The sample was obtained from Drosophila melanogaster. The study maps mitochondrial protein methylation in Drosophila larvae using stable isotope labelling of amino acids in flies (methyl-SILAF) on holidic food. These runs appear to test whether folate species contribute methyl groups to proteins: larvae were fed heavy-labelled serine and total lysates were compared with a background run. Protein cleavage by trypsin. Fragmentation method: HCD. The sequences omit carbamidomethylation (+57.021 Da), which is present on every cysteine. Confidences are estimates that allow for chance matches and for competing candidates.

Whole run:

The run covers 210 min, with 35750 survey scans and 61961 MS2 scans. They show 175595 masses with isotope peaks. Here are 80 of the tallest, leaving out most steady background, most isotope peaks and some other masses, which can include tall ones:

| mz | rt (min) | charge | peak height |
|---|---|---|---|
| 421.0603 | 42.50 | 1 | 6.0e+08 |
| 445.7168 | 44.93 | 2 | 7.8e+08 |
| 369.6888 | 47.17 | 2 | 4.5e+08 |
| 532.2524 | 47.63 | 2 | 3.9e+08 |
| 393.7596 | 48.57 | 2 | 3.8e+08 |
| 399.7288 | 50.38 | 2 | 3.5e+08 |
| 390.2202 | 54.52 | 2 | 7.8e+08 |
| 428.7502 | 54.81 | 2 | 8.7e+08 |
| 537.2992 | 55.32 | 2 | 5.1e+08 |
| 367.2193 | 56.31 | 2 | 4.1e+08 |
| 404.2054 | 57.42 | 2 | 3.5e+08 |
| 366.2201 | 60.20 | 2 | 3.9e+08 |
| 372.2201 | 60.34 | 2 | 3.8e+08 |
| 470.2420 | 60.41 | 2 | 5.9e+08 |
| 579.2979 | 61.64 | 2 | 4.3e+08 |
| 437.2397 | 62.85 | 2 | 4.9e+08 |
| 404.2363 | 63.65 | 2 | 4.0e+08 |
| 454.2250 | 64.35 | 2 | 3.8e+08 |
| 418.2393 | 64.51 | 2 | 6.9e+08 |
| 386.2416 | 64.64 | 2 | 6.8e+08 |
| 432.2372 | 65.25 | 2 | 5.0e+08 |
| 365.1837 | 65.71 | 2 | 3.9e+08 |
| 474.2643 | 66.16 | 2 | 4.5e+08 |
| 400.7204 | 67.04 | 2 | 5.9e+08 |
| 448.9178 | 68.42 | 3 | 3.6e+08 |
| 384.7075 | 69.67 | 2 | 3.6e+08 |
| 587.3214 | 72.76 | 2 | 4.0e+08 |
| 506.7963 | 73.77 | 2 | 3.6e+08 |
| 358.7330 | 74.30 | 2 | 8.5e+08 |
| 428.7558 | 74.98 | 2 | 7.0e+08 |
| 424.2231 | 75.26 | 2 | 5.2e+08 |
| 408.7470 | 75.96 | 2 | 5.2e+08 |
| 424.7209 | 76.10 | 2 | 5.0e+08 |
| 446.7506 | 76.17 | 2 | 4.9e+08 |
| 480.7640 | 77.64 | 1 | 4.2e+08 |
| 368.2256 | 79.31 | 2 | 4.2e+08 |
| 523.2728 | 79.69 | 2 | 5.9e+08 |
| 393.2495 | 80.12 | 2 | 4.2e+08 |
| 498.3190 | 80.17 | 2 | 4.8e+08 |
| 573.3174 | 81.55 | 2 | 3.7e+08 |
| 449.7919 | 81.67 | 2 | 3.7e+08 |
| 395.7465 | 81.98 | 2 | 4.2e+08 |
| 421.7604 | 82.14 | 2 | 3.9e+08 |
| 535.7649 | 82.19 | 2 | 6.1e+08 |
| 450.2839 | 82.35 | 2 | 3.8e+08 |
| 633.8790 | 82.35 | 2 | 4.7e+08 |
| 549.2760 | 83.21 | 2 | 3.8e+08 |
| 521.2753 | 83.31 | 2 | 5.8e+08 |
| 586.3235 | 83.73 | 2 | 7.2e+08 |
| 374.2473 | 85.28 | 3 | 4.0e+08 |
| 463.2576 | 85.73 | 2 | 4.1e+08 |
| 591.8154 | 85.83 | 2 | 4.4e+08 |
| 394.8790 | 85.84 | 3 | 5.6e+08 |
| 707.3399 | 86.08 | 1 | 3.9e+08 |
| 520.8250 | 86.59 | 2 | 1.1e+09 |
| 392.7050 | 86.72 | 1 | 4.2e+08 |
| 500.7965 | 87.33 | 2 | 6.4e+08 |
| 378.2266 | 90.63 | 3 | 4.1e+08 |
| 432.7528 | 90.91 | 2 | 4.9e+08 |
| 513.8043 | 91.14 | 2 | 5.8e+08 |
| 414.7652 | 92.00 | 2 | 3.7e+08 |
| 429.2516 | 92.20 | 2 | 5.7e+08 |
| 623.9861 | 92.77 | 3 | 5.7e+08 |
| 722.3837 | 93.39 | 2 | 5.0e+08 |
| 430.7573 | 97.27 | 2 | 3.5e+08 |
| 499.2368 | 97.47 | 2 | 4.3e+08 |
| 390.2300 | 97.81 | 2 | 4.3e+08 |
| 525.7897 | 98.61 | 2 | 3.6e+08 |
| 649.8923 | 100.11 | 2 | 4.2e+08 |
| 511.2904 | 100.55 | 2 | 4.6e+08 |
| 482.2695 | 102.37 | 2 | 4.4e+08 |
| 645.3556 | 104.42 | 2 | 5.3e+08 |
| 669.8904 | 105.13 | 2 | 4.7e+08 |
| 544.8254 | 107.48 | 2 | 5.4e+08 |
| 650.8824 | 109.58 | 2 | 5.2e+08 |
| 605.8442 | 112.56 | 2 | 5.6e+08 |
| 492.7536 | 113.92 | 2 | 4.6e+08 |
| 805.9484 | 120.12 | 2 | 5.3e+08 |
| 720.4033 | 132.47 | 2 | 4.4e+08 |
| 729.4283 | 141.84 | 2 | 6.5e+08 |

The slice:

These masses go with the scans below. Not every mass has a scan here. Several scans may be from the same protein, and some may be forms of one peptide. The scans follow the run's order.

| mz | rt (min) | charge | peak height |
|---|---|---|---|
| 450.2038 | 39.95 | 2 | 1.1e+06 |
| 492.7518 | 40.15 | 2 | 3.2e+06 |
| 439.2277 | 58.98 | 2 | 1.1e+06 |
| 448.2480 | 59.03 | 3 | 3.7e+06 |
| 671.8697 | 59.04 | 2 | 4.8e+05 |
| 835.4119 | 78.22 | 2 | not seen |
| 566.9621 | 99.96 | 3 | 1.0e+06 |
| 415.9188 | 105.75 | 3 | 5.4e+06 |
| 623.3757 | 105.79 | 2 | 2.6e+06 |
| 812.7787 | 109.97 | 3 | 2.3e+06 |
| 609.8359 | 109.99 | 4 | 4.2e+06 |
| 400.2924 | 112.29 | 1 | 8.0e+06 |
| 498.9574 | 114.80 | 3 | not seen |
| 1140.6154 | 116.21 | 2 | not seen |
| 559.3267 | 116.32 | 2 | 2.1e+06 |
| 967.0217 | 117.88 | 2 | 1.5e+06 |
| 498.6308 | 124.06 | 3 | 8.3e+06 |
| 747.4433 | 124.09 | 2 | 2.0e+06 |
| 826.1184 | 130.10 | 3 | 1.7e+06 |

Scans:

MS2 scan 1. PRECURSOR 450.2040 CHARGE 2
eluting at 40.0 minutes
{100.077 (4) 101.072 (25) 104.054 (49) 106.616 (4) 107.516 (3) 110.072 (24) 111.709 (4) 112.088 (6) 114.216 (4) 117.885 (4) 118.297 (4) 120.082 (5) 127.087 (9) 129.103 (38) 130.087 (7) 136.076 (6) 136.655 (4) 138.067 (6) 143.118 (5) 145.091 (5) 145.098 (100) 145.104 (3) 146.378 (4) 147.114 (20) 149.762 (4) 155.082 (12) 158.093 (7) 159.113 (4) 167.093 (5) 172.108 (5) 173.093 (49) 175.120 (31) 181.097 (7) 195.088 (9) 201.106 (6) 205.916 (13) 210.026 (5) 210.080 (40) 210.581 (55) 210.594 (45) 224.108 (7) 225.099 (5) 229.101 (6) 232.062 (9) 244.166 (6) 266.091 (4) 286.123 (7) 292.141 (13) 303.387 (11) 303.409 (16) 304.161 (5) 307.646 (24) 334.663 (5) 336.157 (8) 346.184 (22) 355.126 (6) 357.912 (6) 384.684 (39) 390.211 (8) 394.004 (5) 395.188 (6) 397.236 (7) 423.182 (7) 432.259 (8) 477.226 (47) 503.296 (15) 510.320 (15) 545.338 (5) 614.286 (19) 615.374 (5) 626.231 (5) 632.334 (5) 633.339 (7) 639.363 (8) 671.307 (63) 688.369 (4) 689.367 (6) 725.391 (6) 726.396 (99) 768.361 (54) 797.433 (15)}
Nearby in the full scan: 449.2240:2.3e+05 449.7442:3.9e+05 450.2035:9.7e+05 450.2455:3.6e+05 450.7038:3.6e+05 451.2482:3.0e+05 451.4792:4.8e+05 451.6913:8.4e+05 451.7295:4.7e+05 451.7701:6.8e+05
Candidate: MPGHMGNR, 0.99
From: Large ribosomal subunit protein uL3m (mRpL3, Q9VXQ0)
Marked peaks:
* 104.054 = Imm-M
* 110.072 = Imm-H
* 112.088 = Imm-R-NH3
* 158.093 = y1-NH3
* 175.120 = y1
* 201.106 = a2
* 229.101 = b2
* 286.123 = b3
* 292.141 = int. PGH
* 307.646 = y5 2+
* 336.157 = y6 2+
* 346.184 = y3
* 384.684 = y7 2+
* 395.188 = a4
* 423.182 = b4
* 477.226 = y4
* 614.286 = y5
* 671.307 = y6
* 768.361 = y7

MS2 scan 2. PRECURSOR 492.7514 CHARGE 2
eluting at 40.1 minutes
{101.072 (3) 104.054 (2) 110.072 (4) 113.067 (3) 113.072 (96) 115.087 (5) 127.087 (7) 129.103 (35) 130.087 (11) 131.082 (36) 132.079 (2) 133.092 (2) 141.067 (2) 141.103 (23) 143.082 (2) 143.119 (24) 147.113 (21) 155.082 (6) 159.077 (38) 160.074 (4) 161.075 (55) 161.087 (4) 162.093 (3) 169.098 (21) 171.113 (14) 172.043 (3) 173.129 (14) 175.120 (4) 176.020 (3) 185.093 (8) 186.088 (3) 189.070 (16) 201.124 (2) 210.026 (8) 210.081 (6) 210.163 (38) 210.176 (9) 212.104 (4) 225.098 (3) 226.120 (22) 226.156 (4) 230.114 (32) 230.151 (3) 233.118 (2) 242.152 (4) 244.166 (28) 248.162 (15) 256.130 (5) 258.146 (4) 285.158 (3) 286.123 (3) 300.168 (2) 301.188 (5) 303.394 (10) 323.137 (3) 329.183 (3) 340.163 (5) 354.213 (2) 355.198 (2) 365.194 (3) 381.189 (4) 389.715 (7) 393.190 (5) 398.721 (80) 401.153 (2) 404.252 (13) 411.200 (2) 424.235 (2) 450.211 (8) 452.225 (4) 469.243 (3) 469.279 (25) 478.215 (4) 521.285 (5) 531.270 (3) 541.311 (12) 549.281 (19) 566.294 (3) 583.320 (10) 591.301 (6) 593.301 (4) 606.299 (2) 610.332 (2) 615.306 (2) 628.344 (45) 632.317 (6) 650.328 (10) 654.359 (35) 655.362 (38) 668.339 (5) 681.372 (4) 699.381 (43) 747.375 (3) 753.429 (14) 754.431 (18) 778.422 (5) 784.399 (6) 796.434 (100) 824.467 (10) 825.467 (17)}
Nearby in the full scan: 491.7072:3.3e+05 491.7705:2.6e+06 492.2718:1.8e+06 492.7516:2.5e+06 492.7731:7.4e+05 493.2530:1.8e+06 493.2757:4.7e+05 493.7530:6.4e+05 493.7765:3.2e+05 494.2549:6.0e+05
Candidate: GMPASHGVTK, 0.99
From: Large ribosomal subunit protein uL3m (mRpL3, Q9VXQ0)
Marked peaks:
* 104.054 = Imm-M
* 110.072 = Imm-H
* 129.103 = y1-H2O
* 130.087 = y1-NH3
* 147.113 = y1
* 161.075 = a2
* 189.070 = b2
* 230.151 = y2-H2O
* 248.162 = y2
* 256.130 = int. PAS
* 258.146 = int. GVT
* 286.123 = b3
* 381.189 = int. SHGV
* 389.715 = y8-H2O 2+
* 393.190 = int. PASH
* 398.721 = y8 2+
* 404.252 = y4
* 450.211 = int. PASHG
* 541.311 = y5
* 549.281 = int. PASHGV
* 610.332 = y6-H2O
* 628.344 = y6
* 681.372 = y7-H2O
* 699.381 = y7
* 778.422 = y8-H2O
* 796.434 = y8

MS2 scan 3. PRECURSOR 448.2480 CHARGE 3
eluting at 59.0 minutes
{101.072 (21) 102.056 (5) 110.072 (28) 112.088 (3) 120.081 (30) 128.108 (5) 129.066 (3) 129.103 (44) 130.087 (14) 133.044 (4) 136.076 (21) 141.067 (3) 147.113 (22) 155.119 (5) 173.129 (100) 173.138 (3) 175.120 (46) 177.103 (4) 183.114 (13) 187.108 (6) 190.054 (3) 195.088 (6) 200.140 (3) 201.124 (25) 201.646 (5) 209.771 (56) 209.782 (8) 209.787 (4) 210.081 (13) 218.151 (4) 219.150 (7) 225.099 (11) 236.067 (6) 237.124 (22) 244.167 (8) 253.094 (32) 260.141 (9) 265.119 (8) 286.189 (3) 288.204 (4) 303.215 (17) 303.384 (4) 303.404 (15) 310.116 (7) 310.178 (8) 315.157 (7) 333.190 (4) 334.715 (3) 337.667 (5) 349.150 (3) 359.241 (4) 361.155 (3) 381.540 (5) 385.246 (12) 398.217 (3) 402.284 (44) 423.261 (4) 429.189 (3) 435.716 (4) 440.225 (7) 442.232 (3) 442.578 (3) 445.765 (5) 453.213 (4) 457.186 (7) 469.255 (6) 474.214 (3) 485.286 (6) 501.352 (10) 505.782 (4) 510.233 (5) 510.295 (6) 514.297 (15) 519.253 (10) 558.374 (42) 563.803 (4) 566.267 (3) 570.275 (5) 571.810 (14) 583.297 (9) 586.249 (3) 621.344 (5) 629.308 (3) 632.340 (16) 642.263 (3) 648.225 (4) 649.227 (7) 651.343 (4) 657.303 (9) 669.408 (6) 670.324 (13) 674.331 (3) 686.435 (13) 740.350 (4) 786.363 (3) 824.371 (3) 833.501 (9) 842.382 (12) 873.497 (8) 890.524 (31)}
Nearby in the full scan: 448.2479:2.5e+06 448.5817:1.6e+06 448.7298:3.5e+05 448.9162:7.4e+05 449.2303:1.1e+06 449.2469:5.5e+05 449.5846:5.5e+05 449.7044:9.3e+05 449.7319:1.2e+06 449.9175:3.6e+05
Candidate: TVDHGFQGVVKR, 0.99
From: Large ribosomal subunit protein uL3m (mRpL3, Q9VXQ0)
Marked peaks:
* 101.072 = Imm-Q
* 110.072 = Imm-H
* 112.088 = Imm-R-NH3
* 120.081 = Imm-F
* 173.129 = a2
* 175.120 = y1
* 183.114 = b2-H2O
* 195.088 = int. HG
* 201.124 = b2
* 201.646 = y3 2+
* 225.099 = int. DH-CO
* 253.094 = int. DH
* 286.189 = y2-NH3
* 303.215 = y2
* 310.116 = int. DHG
* 381.540 = y10 3+
* 402.284 = y3
* 445.765 = y8 2+
* 453.213 = b4
* 457.186 = int. DHGF
* 501.352 = y4
* 505.782 = y9-NH3 2+
* 510.233 = b5
* 514.297 = y9 2+
* 558.374 = y5
* 571.810 = y10 2+
* 621.344 = y11 2+
* 629.308 = a6
* 657.303 = b6
* 669.408 = y6-NH3
* 686.435 = y6
* 824.371 = b8-H2O
* 833.501 = y7
* 842.382 = b8
* 873.497 = y8-NH3
* 890.524 = y8

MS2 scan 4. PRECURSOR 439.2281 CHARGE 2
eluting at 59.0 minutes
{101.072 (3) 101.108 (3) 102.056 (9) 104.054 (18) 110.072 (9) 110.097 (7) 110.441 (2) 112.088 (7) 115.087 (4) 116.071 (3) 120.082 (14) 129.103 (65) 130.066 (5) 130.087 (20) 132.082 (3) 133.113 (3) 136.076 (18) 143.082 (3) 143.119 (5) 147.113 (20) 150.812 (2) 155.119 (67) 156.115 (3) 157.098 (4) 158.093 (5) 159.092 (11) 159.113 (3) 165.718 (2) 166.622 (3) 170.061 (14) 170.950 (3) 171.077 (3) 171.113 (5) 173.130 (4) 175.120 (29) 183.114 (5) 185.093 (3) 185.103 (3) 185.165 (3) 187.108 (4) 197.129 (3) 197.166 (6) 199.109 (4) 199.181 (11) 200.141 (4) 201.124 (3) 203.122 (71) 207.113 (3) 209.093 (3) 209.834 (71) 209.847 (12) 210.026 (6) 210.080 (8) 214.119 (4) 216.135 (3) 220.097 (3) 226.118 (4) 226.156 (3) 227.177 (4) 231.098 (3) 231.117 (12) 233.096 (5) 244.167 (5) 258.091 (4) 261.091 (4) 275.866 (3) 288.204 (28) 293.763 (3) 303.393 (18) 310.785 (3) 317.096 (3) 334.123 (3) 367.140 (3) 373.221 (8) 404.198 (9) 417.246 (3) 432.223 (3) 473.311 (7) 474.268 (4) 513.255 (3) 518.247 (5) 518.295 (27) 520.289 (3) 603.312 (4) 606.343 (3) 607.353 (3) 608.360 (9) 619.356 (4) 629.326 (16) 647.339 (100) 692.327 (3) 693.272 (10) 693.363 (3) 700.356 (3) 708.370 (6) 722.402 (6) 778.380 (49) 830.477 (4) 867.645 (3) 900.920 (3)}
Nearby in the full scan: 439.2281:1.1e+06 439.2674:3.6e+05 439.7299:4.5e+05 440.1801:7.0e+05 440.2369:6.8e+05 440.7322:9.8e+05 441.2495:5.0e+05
Candidate: VMETEIR, 0.95
From: Probable elongation factor 1-delta (eEF1delta, Q9VL18)
Marked peaks:
* 102.056 = Imm-E
* 104.054 = Imm-M
* 112.088 = Imm-R-NH3
* 158.093 = y1-NH3
* 175.120 = y1
* 203.122 = a2
* 231.117 = b2
* 288.204 = y2
* 417.246 = y3
* 518.295 = y4
* 629.326 = y5-H2O
* 647.339 = y5
* 778.380 = y6

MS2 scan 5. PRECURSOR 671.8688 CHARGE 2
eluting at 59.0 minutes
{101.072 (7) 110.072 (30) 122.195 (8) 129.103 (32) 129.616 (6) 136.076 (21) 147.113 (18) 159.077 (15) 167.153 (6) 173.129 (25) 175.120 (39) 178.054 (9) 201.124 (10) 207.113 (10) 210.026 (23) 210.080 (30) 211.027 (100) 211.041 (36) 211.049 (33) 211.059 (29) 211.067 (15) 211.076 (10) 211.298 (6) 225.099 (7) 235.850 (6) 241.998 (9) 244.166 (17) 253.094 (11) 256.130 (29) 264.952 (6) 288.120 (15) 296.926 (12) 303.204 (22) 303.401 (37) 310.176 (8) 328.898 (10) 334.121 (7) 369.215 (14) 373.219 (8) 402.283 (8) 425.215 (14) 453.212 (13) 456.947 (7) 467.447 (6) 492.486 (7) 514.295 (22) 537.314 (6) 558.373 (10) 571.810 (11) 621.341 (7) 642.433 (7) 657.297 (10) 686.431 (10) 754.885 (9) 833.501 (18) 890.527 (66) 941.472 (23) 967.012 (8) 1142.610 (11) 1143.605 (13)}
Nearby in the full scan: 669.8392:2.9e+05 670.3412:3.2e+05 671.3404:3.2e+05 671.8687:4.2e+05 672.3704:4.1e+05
The same neutral mass as scan 3, at another charge and at about the same time. The peaks in common include scan 3's y3, y5, y6, y7, y8, y9 2+, y10 2+ and y11 2+.
Candidate: TVDHGFQGVVKR, 0.99
From: Large ribosomal subunit protein uL3m (mRpL3, Q9VXQ0)
Marked peaks:
* 101.072 = Imm-Q
* 110.072 = Imm-H
* 173.129 = a2
* 175.120 = y1
* 201.124 = b2
* 402.283 = y3
* 425.215 = a4
* 453.212 = b4
* 514.295 = y9 2+
* 558.373 = y5
* 571.810 = y10 2+
* 621.341 = y11 2+
* 657.297 = b6
* 686.431 = y6
* 833.501 = y7
* 890.527 = y8
* 1142.610 = y10
* 1143.605 = y10 isotope

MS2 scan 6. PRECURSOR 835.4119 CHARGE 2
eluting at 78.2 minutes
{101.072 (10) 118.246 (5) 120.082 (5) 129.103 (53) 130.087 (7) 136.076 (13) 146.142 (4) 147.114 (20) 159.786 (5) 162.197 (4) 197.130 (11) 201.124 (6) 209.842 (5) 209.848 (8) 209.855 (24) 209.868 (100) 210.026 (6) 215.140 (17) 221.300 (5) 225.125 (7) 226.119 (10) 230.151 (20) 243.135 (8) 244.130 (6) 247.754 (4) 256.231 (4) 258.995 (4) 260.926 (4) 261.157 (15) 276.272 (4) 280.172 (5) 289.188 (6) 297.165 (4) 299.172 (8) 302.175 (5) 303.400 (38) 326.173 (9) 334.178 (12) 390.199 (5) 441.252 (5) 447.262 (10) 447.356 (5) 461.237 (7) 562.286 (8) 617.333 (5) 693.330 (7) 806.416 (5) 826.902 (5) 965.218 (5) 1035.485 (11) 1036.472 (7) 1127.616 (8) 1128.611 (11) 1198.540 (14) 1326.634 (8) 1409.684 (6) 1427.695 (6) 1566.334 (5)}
Candidate: EITKYNDLMTAENK, 0.99
From: Large ribosomal subunit protein uL3m (mRpL3, Q9VXQ0)
Marked peaks:
* 129.103 = y1-H2O
* 130.087 = y1-NH3
* 136.076 = Imm-Y
* 147.114 = y1
* 215.140 = a2
* 225.125 = b2-H2O
* 243.135 = b2
* 244.130 = y2-NH3
* 261.157 = y2
* 326.173 = b3-H2O
* 390.199 = y3
* 461.237 = y4
* 562.286 = y5
* 617.333 = b5-H2O
* 693.330 = y6
* 806.416 = y7
* 826.902 = precursor-NH3 2+
* 1035.485 = y9
* 1198.540 = y10
* 1326.634 = y11
* 1409.684 = b12
* 1427.695 = y12

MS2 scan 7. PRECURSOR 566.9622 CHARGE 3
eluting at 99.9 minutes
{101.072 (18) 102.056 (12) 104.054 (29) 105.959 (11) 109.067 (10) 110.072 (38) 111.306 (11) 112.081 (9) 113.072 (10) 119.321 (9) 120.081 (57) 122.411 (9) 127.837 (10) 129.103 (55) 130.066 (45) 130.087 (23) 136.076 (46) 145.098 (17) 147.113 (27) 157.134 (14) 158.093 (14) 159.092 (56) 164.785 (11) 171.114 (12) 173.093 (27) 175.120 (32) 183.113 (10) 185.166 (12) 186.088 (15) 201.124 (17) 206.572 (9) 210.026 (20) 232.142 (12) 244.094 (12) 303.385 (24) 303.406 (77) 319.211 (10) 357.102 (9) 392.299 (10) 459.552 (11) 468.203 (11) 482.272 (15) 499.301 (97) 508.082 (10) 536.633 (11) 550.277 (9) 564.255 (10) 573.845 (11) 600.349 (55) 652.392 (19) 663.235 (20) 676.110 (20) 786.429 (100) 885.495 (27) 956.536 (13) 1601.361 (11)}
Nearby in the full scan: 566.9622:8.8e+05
Candidate: TAGPTANEAVWTPNLR selected as M+1, 0.90
From: Large ribosomal subunit protein uL3m (mRpL3, Q9VXQ0)
Marked peaks:
* 102.056 = Imm-E
* 145.098 = a2
* 158.093 = y1-NH3
* 159.092 = Imm-W
* 173.093 = b2
* 175.120 = y1
* 482.272 = y4-NH3
* 499.301 = y4
* 600.349 = y5
* 786.429 = y6
* 885.495 = y7
* 956.536 = y8

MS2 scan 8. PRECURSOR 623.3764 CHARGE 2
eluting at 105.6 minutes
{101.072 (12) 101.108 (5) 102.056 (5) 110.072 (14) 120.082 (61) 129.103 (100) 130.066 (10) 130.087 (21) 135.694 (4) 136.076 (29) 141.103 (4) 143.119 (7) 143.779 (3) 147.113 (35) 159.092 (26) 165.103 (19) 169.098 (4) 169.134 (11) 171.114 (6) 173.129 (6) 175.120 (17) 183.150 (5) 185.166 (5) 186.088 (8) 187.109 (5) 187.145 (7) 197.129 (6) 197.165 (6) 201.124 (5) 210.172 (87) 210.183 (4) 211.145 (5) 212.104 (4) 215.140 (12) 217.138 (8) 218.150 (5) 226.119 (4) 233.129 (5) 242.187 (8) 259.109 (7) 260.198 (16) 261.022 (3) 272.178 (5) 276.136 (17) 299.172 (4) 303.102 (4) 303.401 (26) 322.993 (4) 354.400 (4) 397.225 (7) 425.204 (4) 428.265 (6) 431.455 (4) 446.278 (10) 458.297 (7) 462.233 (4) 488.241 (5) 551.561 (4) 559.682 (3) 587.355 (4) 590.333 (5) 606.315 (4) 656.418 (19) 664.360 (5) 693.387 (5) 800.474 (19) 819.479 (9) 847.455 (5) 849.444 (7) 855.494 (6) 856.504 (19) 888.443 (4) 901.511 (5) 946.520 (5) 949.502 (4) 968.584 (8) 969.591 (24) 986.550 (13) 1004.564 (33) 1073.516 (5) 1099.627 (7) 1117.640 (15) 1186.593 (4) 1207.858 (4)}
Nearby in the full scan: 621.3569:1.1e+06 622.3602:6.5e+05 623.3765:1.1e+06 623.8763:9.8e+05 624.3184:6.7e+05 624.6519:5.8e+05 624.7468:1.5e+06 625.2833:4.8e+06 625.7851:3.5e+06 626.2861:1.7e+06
Candidate: KIGQYPLWLK, 0.99
From: Large ribosomal subunit protein uL3m (mRpL3, Q9VXQ0)
Marked peaks:
* 101.072 = Imm-Q
* 101.108 = a1
* 129.103 = y1-H2O
* 130.087 = y1-NH3
* 136.076 = Imm-Y
* 147.113 = y1
* 159.092 = Imm-W
* 242.187 = b2
* 260.198 = y2
* 299.172 = int. IGQ
* 397.225 = int. PLW
* 428.265 = y3-H2O
* 446.278 = y3
* 590.333 = b5
* 656.418 = y5
* 800.474 = b7
* 819.479 = y6
* 986.550 = b8
* 1004.564 = y8
* 1099.627 = b9
* 1117.640 = y9

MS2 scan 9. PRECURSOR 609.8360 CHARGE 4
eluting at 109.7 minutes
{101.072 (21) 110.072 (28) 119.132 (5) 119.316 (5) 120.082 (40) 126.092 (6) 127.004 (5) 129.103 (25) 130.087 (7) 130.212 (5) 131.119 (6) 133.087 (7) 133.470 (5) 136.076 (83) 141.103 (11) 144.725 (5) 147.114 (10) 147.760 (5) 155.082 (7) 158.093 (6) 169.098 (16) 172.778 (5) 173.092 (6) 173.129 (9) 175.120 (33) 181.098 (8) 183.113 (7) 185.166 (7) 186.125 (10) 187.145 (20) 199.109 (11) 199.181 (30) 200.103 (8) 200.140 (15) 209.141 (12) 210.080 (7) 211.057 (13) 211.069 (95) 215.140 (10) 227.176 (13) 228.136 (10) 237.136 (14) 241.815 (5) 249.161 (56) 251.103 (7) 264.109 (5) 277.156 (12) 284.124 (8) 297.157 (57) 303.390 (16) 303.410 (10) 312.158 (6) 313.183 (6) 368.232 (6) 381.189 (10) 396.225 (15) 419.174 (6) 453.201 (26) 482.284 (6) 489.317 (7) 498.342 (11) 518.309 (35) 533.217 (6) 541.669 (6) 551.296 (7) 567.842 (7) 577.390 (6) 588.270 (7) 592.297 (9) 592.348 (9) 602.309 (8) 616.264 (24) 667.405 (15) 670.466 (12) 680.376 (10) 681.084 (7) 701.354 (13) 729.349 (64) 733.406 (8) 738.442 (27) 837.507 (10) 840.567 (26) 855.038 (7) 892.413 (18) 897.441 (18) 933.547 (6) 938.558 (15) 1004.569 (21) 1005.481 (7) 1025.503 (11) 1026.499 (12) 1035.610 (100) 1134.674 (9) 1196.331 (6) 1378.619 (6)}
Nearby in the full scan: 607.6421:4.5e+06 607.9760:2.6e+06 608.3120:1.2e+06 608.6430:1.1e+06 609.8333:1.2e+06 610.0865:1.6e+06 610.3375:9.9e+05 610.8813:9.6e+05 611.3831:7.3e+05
Candidate: YIPPEEYLPAQVPTVANLHKR selected as M+1, 0.98
From: Large ribosomal subunit protein uL3m (mRpL3, Q9VXQ0)
Marked peaks:
* 101.072 = Imm-Q
* 110.072 = Imm-H
* 136.076 = Imm-Y
* 158.093 = y1-NH3
* 175.120 = y1
* 249.161 = a2
* 277.156 = b2
* 297.157 = int. PAQ
* 396.225 = int. PAQV
* 453.201 = int. PPEE
* 518.309 = y9 2+
* 567.842 = y10 2+
* 616.264 = int. PPEEY
* 667.405 = y5
* 701.354 = a6
* 729.349 = b6
* 738.442 = y6
* 837.507 = y7
* 892.413 = b7
* 938.558 = y8
* 1035.610 = y9
* 1134.674 = y10

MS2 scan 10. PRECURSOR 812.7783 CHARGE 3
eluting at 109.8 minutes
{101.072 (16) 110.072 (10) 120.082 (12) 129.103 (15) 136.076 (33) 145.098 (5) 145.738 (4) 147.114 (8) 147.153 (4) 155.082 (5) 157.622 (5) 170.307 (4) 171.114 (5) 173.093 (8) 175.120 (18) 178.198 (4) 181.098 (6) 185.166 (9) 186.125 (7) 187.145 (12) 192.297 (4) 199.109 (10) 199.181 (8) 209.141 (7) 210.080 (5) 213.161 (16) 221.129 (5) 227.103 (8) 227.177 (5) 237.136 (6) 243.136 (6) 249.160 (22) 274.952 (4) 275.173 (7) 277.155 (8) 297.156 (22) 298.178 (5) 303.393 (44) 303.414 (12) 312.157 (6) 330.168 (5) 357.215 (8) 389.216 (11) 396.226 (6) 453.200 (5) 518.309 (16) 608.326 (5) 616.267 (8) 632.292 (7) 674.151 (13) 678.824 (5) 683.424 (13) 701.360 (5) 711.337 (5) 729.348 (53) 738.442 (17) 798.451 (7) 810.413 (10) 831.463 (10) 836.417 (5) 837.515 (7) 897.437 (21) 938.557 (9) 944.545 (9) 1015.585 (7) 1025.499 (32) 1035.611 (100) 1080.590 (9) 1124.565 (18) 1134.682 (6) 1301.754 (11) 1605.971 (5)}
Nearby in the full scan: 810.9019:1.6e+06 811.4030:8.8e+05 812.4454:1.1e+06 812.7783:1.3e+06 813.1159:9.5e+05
Candidate: YIPPEEYLPAQVPTVANLHKR selected as M+1, 0.85; alternatively something else, 0.15
From: Large ribosomal subunit protein uL3m (mRpL3, Q9VXQ0)
Marked peaks:
* 101.072 = Imm-Q
* 110.072 = Imm-H
* 136.076 = Imm-Y
* 175.120 = y1
* 249.160 = a2
* 277.155 = b2
* 297.156 = int. PAQ
* 298.178 = int. VPT
* 396.226 = int. PAQV
* 453.200 = int. PPEE
* 518.309 = y9 2+
* 616.267 = int. PPEEY
* 632.292 = int. PEEYL
* 711.337 = b6-H2O
* 729.348 = b6
* 738.442 = y6
* 837.515 = y7
* 938.557 = y8
* 1035.611 = y9
* 1134.682 = y10

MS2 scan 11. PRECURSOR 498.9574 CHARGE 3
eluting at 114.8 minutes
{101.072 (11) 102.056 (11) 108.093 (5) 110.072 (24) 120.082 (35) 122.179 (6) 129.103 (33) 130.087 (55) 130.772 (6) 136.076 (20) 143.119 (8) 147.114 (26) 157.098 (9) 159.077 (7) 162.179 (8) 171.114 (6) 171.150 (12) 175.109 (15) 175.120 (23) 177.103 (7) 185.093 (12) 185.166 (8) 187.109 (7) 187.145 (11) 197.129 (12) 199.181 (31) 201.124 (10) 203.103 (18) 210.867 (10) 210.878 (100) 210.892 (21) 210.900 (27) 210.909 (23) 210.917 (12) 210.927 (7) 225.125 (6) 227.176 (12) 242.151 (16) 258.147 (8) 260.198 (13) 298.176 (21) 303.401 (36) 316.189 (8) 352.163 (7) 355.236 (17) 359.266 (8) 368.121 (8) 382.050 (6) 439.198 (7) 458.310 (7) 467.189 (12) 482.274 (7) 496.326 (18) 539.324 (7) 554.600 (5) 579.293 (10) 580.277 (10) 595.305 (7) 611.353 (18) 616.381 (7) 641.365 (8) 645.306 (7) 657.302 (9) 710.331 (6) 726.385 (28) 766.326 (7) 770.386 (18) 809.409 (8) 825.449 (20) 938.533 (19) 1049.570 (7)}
Candidate: TTLLQIVDN(deam)HVIK, 0.99
From: Large ribosomal subunit protein uL3m (mRpL3, Q9VXQ0)
Marked peaks:
* 101.072 = Imm-Q
* 110.072 = Imm-H
* 129.103 = y1-H2O
* 130.087 = y1-NH3
* 147.114 = y1
* 175.109 = a2
* 185.093 = b2-H2O
* 203.103 = b2
* 260.198 = y2
* 298.176 = b3-H2O
* 316.189 = b3
* 352.163 = int. N(deam)HV
* 355.236 = int. LLQ
* 359.266 = y3
* 368.121 = int. DN(deam)H
* 467.189 = int. VDN(deam)H
* 496.326 = y4
* 539.324 = b5-H2O
* 611.353 = y5
* 726.385 = y6
* 825.449 = y7
* 938.533 = y8
* 1049.570 = y9-NH3

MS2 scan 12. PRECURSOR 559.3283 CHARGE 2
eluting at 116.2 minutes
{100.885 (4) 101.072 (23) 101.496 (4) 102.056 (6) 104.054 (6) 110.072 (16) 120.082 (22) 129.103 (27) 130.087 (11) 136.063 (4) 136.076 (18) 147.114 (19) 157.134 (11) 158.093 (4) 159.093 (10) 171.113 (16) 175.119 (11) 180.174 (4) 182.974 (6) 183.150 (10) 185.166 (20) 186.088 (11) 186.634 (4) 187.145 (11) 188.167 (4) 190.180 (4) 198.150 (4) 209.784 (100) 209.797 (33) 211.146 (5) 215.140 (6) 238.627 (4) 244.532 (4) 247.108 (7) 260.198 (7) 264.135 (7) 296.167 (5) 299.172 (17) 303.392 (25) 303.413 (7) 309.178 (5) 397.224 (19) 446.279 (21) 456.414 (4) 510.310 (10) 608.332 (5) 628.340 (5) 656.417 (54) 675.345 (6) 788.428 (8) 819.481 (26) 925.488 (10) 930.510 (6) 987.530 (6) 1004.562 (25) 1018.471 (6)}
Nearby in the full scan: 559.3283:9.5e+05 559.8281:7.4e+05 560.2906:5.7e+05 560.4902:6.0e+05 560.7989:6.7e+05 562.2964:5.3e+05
Compared with scan 8, the neutral mass is about 128.10 Da lighter. The peaks in common include that scan's y1, y2, y3, y5, y6 and y8.
Candidate: IGQYPLWLK, 0.99
From: Large ribosomal subunit protein uL3m (mRpL3, Q9VXQ0)
Marked peaks:
* 101.072 = Imm-Q
* 129.103 = y1-H2O
* 130.087 = y1-NH3
* 136.076 = Imm-Y
* 147.114 = y1
* 159.093 = Imm-W
* 171.113 = b2
* 260.198 = y2
* 299.172 = b3
* 397.224 = int. PLW
* 446.279 = y3
* 510.310 = int. PLWL
* 656.417 = y5
* 819.481 = y6
* 930.510 = y7-NH3
* 987.530 = y8-NH3
* 1004.562 = y8

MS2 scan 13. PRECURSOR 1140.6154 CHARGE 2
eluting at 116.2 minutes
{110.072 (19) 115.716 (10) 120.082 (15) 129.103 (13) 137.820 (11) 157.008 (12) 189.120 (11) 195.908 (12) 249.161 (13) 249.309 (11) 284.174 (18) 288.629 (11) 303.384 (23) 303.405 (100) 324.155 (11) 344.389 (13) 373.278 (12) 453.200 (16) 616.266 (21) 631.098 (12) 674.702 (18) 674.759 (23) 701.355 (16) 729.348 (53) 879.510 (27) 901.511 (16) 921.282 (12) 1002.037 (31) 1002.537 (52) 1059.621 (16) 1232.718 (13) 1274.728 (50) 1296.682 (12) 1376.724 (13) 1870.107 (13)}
Candidate: YIPPEEYLPAQVPTVANLHK selected as M+1, 0.90
From: Large ribosomal subunit protein uL3m (mRpL3, Q9VXQ0)
Marked peaks:
* 110.072 = Imm-H
* 129.103 = y1-H2O
* 249.161 = a2
* 284.174 = y2
* 324.155 = int. PPE
* 453.200 = int. PPEE
* 616.266 = int. PPEEY
* 701.355 = a6
* 729.348 = b6
* 879.510 = y8
* 1002.037 = y18 2+
* 1002.537 = y18 2+ isotope
* 1274.728 = y12

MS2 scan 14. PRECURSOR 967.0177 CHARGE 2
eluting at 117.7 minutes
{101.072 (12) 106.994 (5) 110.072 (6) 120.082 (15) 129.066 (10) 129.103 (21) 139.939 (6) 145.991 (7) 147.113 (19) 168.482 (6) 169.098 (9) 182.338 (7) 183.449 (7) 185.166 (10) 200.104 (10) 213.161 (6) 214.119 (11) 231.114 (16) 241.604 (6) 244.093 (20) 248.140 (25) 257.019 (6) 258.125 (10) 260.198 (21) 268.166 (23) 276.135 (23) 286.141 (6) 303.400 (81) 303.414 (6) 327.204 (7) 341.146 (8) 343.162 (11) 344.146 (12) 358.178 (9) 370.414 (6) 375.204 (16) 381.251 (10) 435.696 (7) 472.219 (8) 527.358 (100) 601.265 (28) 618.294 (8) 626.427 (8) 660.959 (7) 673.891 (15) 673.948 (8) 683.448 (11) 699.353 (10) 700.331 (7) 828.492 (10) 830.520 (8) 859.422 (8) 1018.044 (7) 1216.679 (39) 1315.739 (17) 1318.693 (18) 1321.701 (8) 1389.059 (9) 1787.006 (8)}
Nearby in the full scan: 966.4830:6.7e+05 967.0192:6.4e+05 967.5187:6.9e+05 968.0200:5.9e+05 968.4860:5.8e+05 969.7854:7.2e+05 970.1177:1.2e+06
Candidate: QFVNEVGTNNFGVPAVIK, 0.99
From: Large ribosomal subunit protein uL3m (mRpL3, Q9VXQ0)
Marked peaks:
* 101.072 = a1
* 120.082 = Imm-F
* 129.103 = y1-H2O
* 147.113 = y1
* 169.098 = int. PA
* 185.166 = int. VI-CO
* 213.161 = int. VI
* 214.119 = int. VN
* 244.093 = int. NE
* 248.140 = a2
* 258.125 = b2-H2O
* 260.198 = y2
* 268.166 = int. VPA
* 276.135 = b2
* 286.141 = int. EVG
* 343.162 = int. VNE
* 358.178 = b3-NH3
* 375.204 = b3
* 381.251 = int. PAVI
* 472.219 = b4-NH3
* 527.358 = y5
* 601.265 = b5-NH3
* 618.294 = b5
* 626.427 = y6
* 683.448 = y7
* 699.353 = b6-H2O
* 700.331 = b6-NH3
* 830.520 = y8
* 1216.679 = y12
* 1315.739 = y13

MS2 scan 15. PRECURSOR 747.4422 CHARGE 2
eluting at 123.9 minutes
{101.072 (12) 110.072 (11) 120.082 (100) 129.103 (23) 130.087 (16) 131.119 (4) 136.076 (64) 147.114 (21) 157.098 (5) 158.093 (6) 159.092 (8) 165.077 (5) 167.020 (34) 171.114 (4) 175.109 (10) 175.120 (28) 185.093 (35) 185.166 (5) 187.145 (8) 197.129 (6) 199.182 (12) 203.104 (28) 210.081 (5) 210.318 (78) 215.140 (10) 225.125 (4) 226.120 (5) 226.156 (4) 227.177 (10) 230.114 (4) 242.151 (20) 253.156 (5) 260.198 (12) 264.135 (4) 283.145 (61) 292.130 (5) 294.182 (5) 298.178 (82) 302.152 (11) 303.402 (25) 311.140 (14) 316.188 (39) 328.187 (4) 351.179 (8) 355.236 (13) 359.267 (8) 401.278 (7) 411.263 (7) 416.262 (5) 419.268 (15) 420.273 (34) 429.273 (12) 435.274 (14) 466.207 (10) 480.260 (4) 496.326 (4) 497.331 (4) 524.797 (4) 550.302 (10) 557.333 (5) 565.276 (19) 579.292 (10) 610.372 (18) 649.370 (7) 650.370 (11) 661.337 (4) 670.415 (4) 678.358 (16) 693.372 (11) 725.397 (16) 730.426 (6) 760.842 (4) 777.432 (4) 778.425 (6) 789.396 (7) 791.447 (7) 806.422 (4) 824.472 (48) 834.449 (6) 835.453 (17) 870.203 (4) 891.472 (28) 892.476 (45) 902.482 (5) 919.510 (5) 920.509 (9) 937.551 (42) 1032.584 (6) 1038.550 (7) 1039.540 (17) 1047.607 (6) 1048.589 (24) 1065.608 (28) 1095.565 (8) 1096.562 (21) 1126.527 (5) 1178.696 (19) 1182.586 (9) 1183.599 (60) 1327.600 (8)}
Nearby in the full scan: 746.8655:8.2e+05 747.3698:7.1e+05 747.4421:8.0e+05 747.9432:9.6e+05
Compared with scan 11, this peptide measures about 0.98 Da lighter. Shared peaks include that scan's b2, b3, y1, y2, y3 and y4. Shifted by that mass: that scan's y5 to 610.372, y6 to 725.397, y7 to 824.472, y8 to 937.551.
Candidate: TTLLQIVDNHVIK, 0.99
From: Large ribosomal subunit protein uL3m (mRpL3, Q9VXQ0)
Marked peaks:
* 101.072 = Imm-Q
* 110.072 = Imm-H
* 129.103 = y1-H2O
* 130.087 = y1-NH3
* 147.114 = y1
* 175.109 = a2
* 185.093 = b2-H2O
* 203.104 = b2
* 260.198 = y2
* 298.178 = b3-H2O
* 316.188 = b3
* 328.187 = int. IVD
* 351.179 = int. NHV
* 355.236 = int. LLQ
* 359.267 = y3
* 401.278 = a4
* 411.263 = b4-H2O
* 429.273 = b4
* 466.207 = int. VDNH
* 496.326 = y4
* 524.797 = y9-NH3 2+
* 557.333 = b5
* 610.372 = y5
* 670.415 = b6
* 725.397 = y6
* 824.472 = y7
* 937.551 = y8
* 1047.607 = y9-H2O
* 1048.589 = y9-NH3
* 1065.608 = y9
* 1178.696 = y10
Another precursor seems to contribute: FYSGFGGQVDFIR [z=2] - y1 175.120, b2 311.140, y3 435.274, y4 550.302, y5 649.370, y6 777.432, y7 834.449, y8 891.472, y10 1095.565

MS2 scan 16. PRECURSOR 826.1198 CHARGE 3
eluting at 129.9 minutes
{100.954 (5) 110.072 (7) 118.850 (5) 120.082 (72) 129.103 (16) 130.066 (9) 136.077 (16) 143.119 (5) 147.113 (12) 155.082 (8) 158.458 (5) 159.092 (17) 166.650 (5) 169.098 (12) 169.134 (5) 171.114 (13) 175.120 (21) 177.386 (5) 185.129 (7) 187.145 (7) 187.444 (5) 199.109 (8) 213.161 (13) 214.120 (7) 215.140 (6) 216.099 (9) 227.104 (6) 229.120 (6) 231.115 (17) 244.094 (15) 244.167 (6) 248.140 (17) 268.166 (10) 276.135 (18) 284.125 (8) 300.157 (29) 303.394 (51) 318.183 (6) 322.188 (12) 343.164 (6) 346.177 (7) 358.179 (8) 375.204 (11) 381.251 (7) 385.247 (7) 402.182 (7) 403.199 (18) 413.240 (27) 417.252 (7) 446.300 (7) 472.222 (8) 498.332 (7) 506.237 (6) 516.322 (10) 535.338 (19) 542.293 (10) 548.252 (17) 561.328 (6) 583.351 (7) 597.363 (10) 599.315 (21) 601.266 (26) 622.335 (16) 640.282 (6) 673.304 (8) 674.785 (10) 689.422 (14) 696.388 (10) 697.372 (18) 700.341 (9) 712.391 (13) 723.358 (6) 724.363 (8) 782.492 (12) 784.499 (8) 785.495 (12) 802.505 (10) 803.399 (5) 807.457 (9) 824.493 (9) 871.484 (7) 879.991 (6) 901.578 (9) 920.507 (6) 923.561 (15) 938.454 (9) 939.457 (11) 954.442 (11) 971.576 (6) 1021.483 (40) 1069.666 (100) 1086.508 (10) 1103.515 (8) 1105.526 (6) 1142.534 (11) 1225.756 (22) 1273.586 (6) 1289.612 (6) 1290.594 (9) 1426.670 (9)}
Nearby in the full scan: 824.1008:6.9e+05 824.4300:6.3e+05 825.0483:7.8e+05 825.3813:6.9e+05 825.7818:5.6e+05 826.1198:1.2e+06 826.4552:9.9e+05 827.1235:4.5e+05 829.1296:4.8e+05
Candidate: QFVNEVGTNNFGVPAVIKDSLVK selected as M+1, 0.99
From: Large ribosomal subunit protein uL3m (mRpL3, Q9VXQ0)
Marked peaks:
* 120.082 = Imm-F
* 129.103 = y1-H2O
* 147.113 = y1
* 215.140 = y4-NH3 2+
* 248.140 = a2
* 268.166 = int. VPA
* 276.135 = b2
* 343.164 = int. VNE
* 358.179 = b3-NH3
* 375.204 = b3
* 381.251 = int. PAVI
* 446.300 = y4
* 472.222 = b4-NH3
* 535.338 = y10 2+
* 561.328 = y5
* 601.266 = b5-NH3
* 689.422 = y6
* 784.499 = y7-H2O
* 802.505 = y7
* 871.484 = y17-NH3 2+
* 879.991 = y17 2+
* 901.578 = y8
* 1069.666 = y10
* 1103.515 = b10
* 1225.756 = y12

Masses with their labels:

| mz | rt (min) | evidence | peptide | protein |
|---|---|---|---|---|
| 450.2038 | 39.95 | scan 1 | MPGHMGNR | mRpL3 |
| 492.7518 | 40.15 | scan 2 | GMPASHGVTK | mRpL3 |
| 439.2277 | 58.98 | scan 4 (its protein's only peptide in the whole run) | VMETEIR | eEF1delta (rests on one peptide) |
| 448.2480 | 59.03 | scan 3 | TVDHGFQGVVKR | mRpL3 |
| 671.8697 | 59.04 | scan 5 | TVDHGFQGVVKR | mRpL3 |
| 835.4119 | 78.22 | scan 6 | EITKYNDLMTAENK | mRpL3 |
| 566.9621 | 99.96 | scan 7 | TAGPTANEAVWTPNLR selected as M+1 | mRpL3 |
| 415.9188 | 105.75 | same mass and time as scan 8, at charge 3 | KIGQYPLWLK | mRpL3 |
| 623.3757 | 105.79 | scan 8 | KIGQYPLWLK | mRpL3 |
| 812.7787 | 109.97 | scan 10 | YIPPEEYLPAQVPTVANLHKR selected as M+1 | mRpL3 |
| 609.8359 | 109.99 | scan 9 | YIPPEEYLPAQVPTVANLHKR selected as M+1 | mRpL3 |
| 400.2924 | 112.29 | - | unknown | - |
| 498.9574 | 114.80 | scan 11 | TTLLQIVDN(deam)HVIK | mRpL3 |
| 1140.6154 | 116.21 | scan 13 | YIPPEEYLPAQVPTVANLHK selected as M+1 | mRpL3 |
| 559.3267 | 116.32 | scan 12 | IGQYPLWLK | mRpL3 |
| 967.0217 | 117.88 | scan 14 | QFVNEVGTNNFGVPAVIK | mRpL3 |
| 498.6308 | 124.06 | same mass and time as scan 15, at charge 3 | TTLLQIVDNHVIK | mRpL3 |
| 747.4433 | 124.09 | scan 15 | TTLLQIVDNHVIK | mRpL3 |
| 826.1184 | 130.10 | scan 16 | QFVNEVGTNNFGVPAVIKDSLVK selected as M+1 | mRpL3 |

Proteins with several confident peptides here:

- Scans 1, 2, 3, 5, 6, 7, 8, 9, 10, 11, 12, 13, 14, 15 and 16: 12 peptides of Large ribosomal subunit protein uL3m (mRpL3, Q9VXQ0). These scans cover residues 46-98, 106-115, 122-155, 223-234, 239-248 and 271-278 of its 362 residues.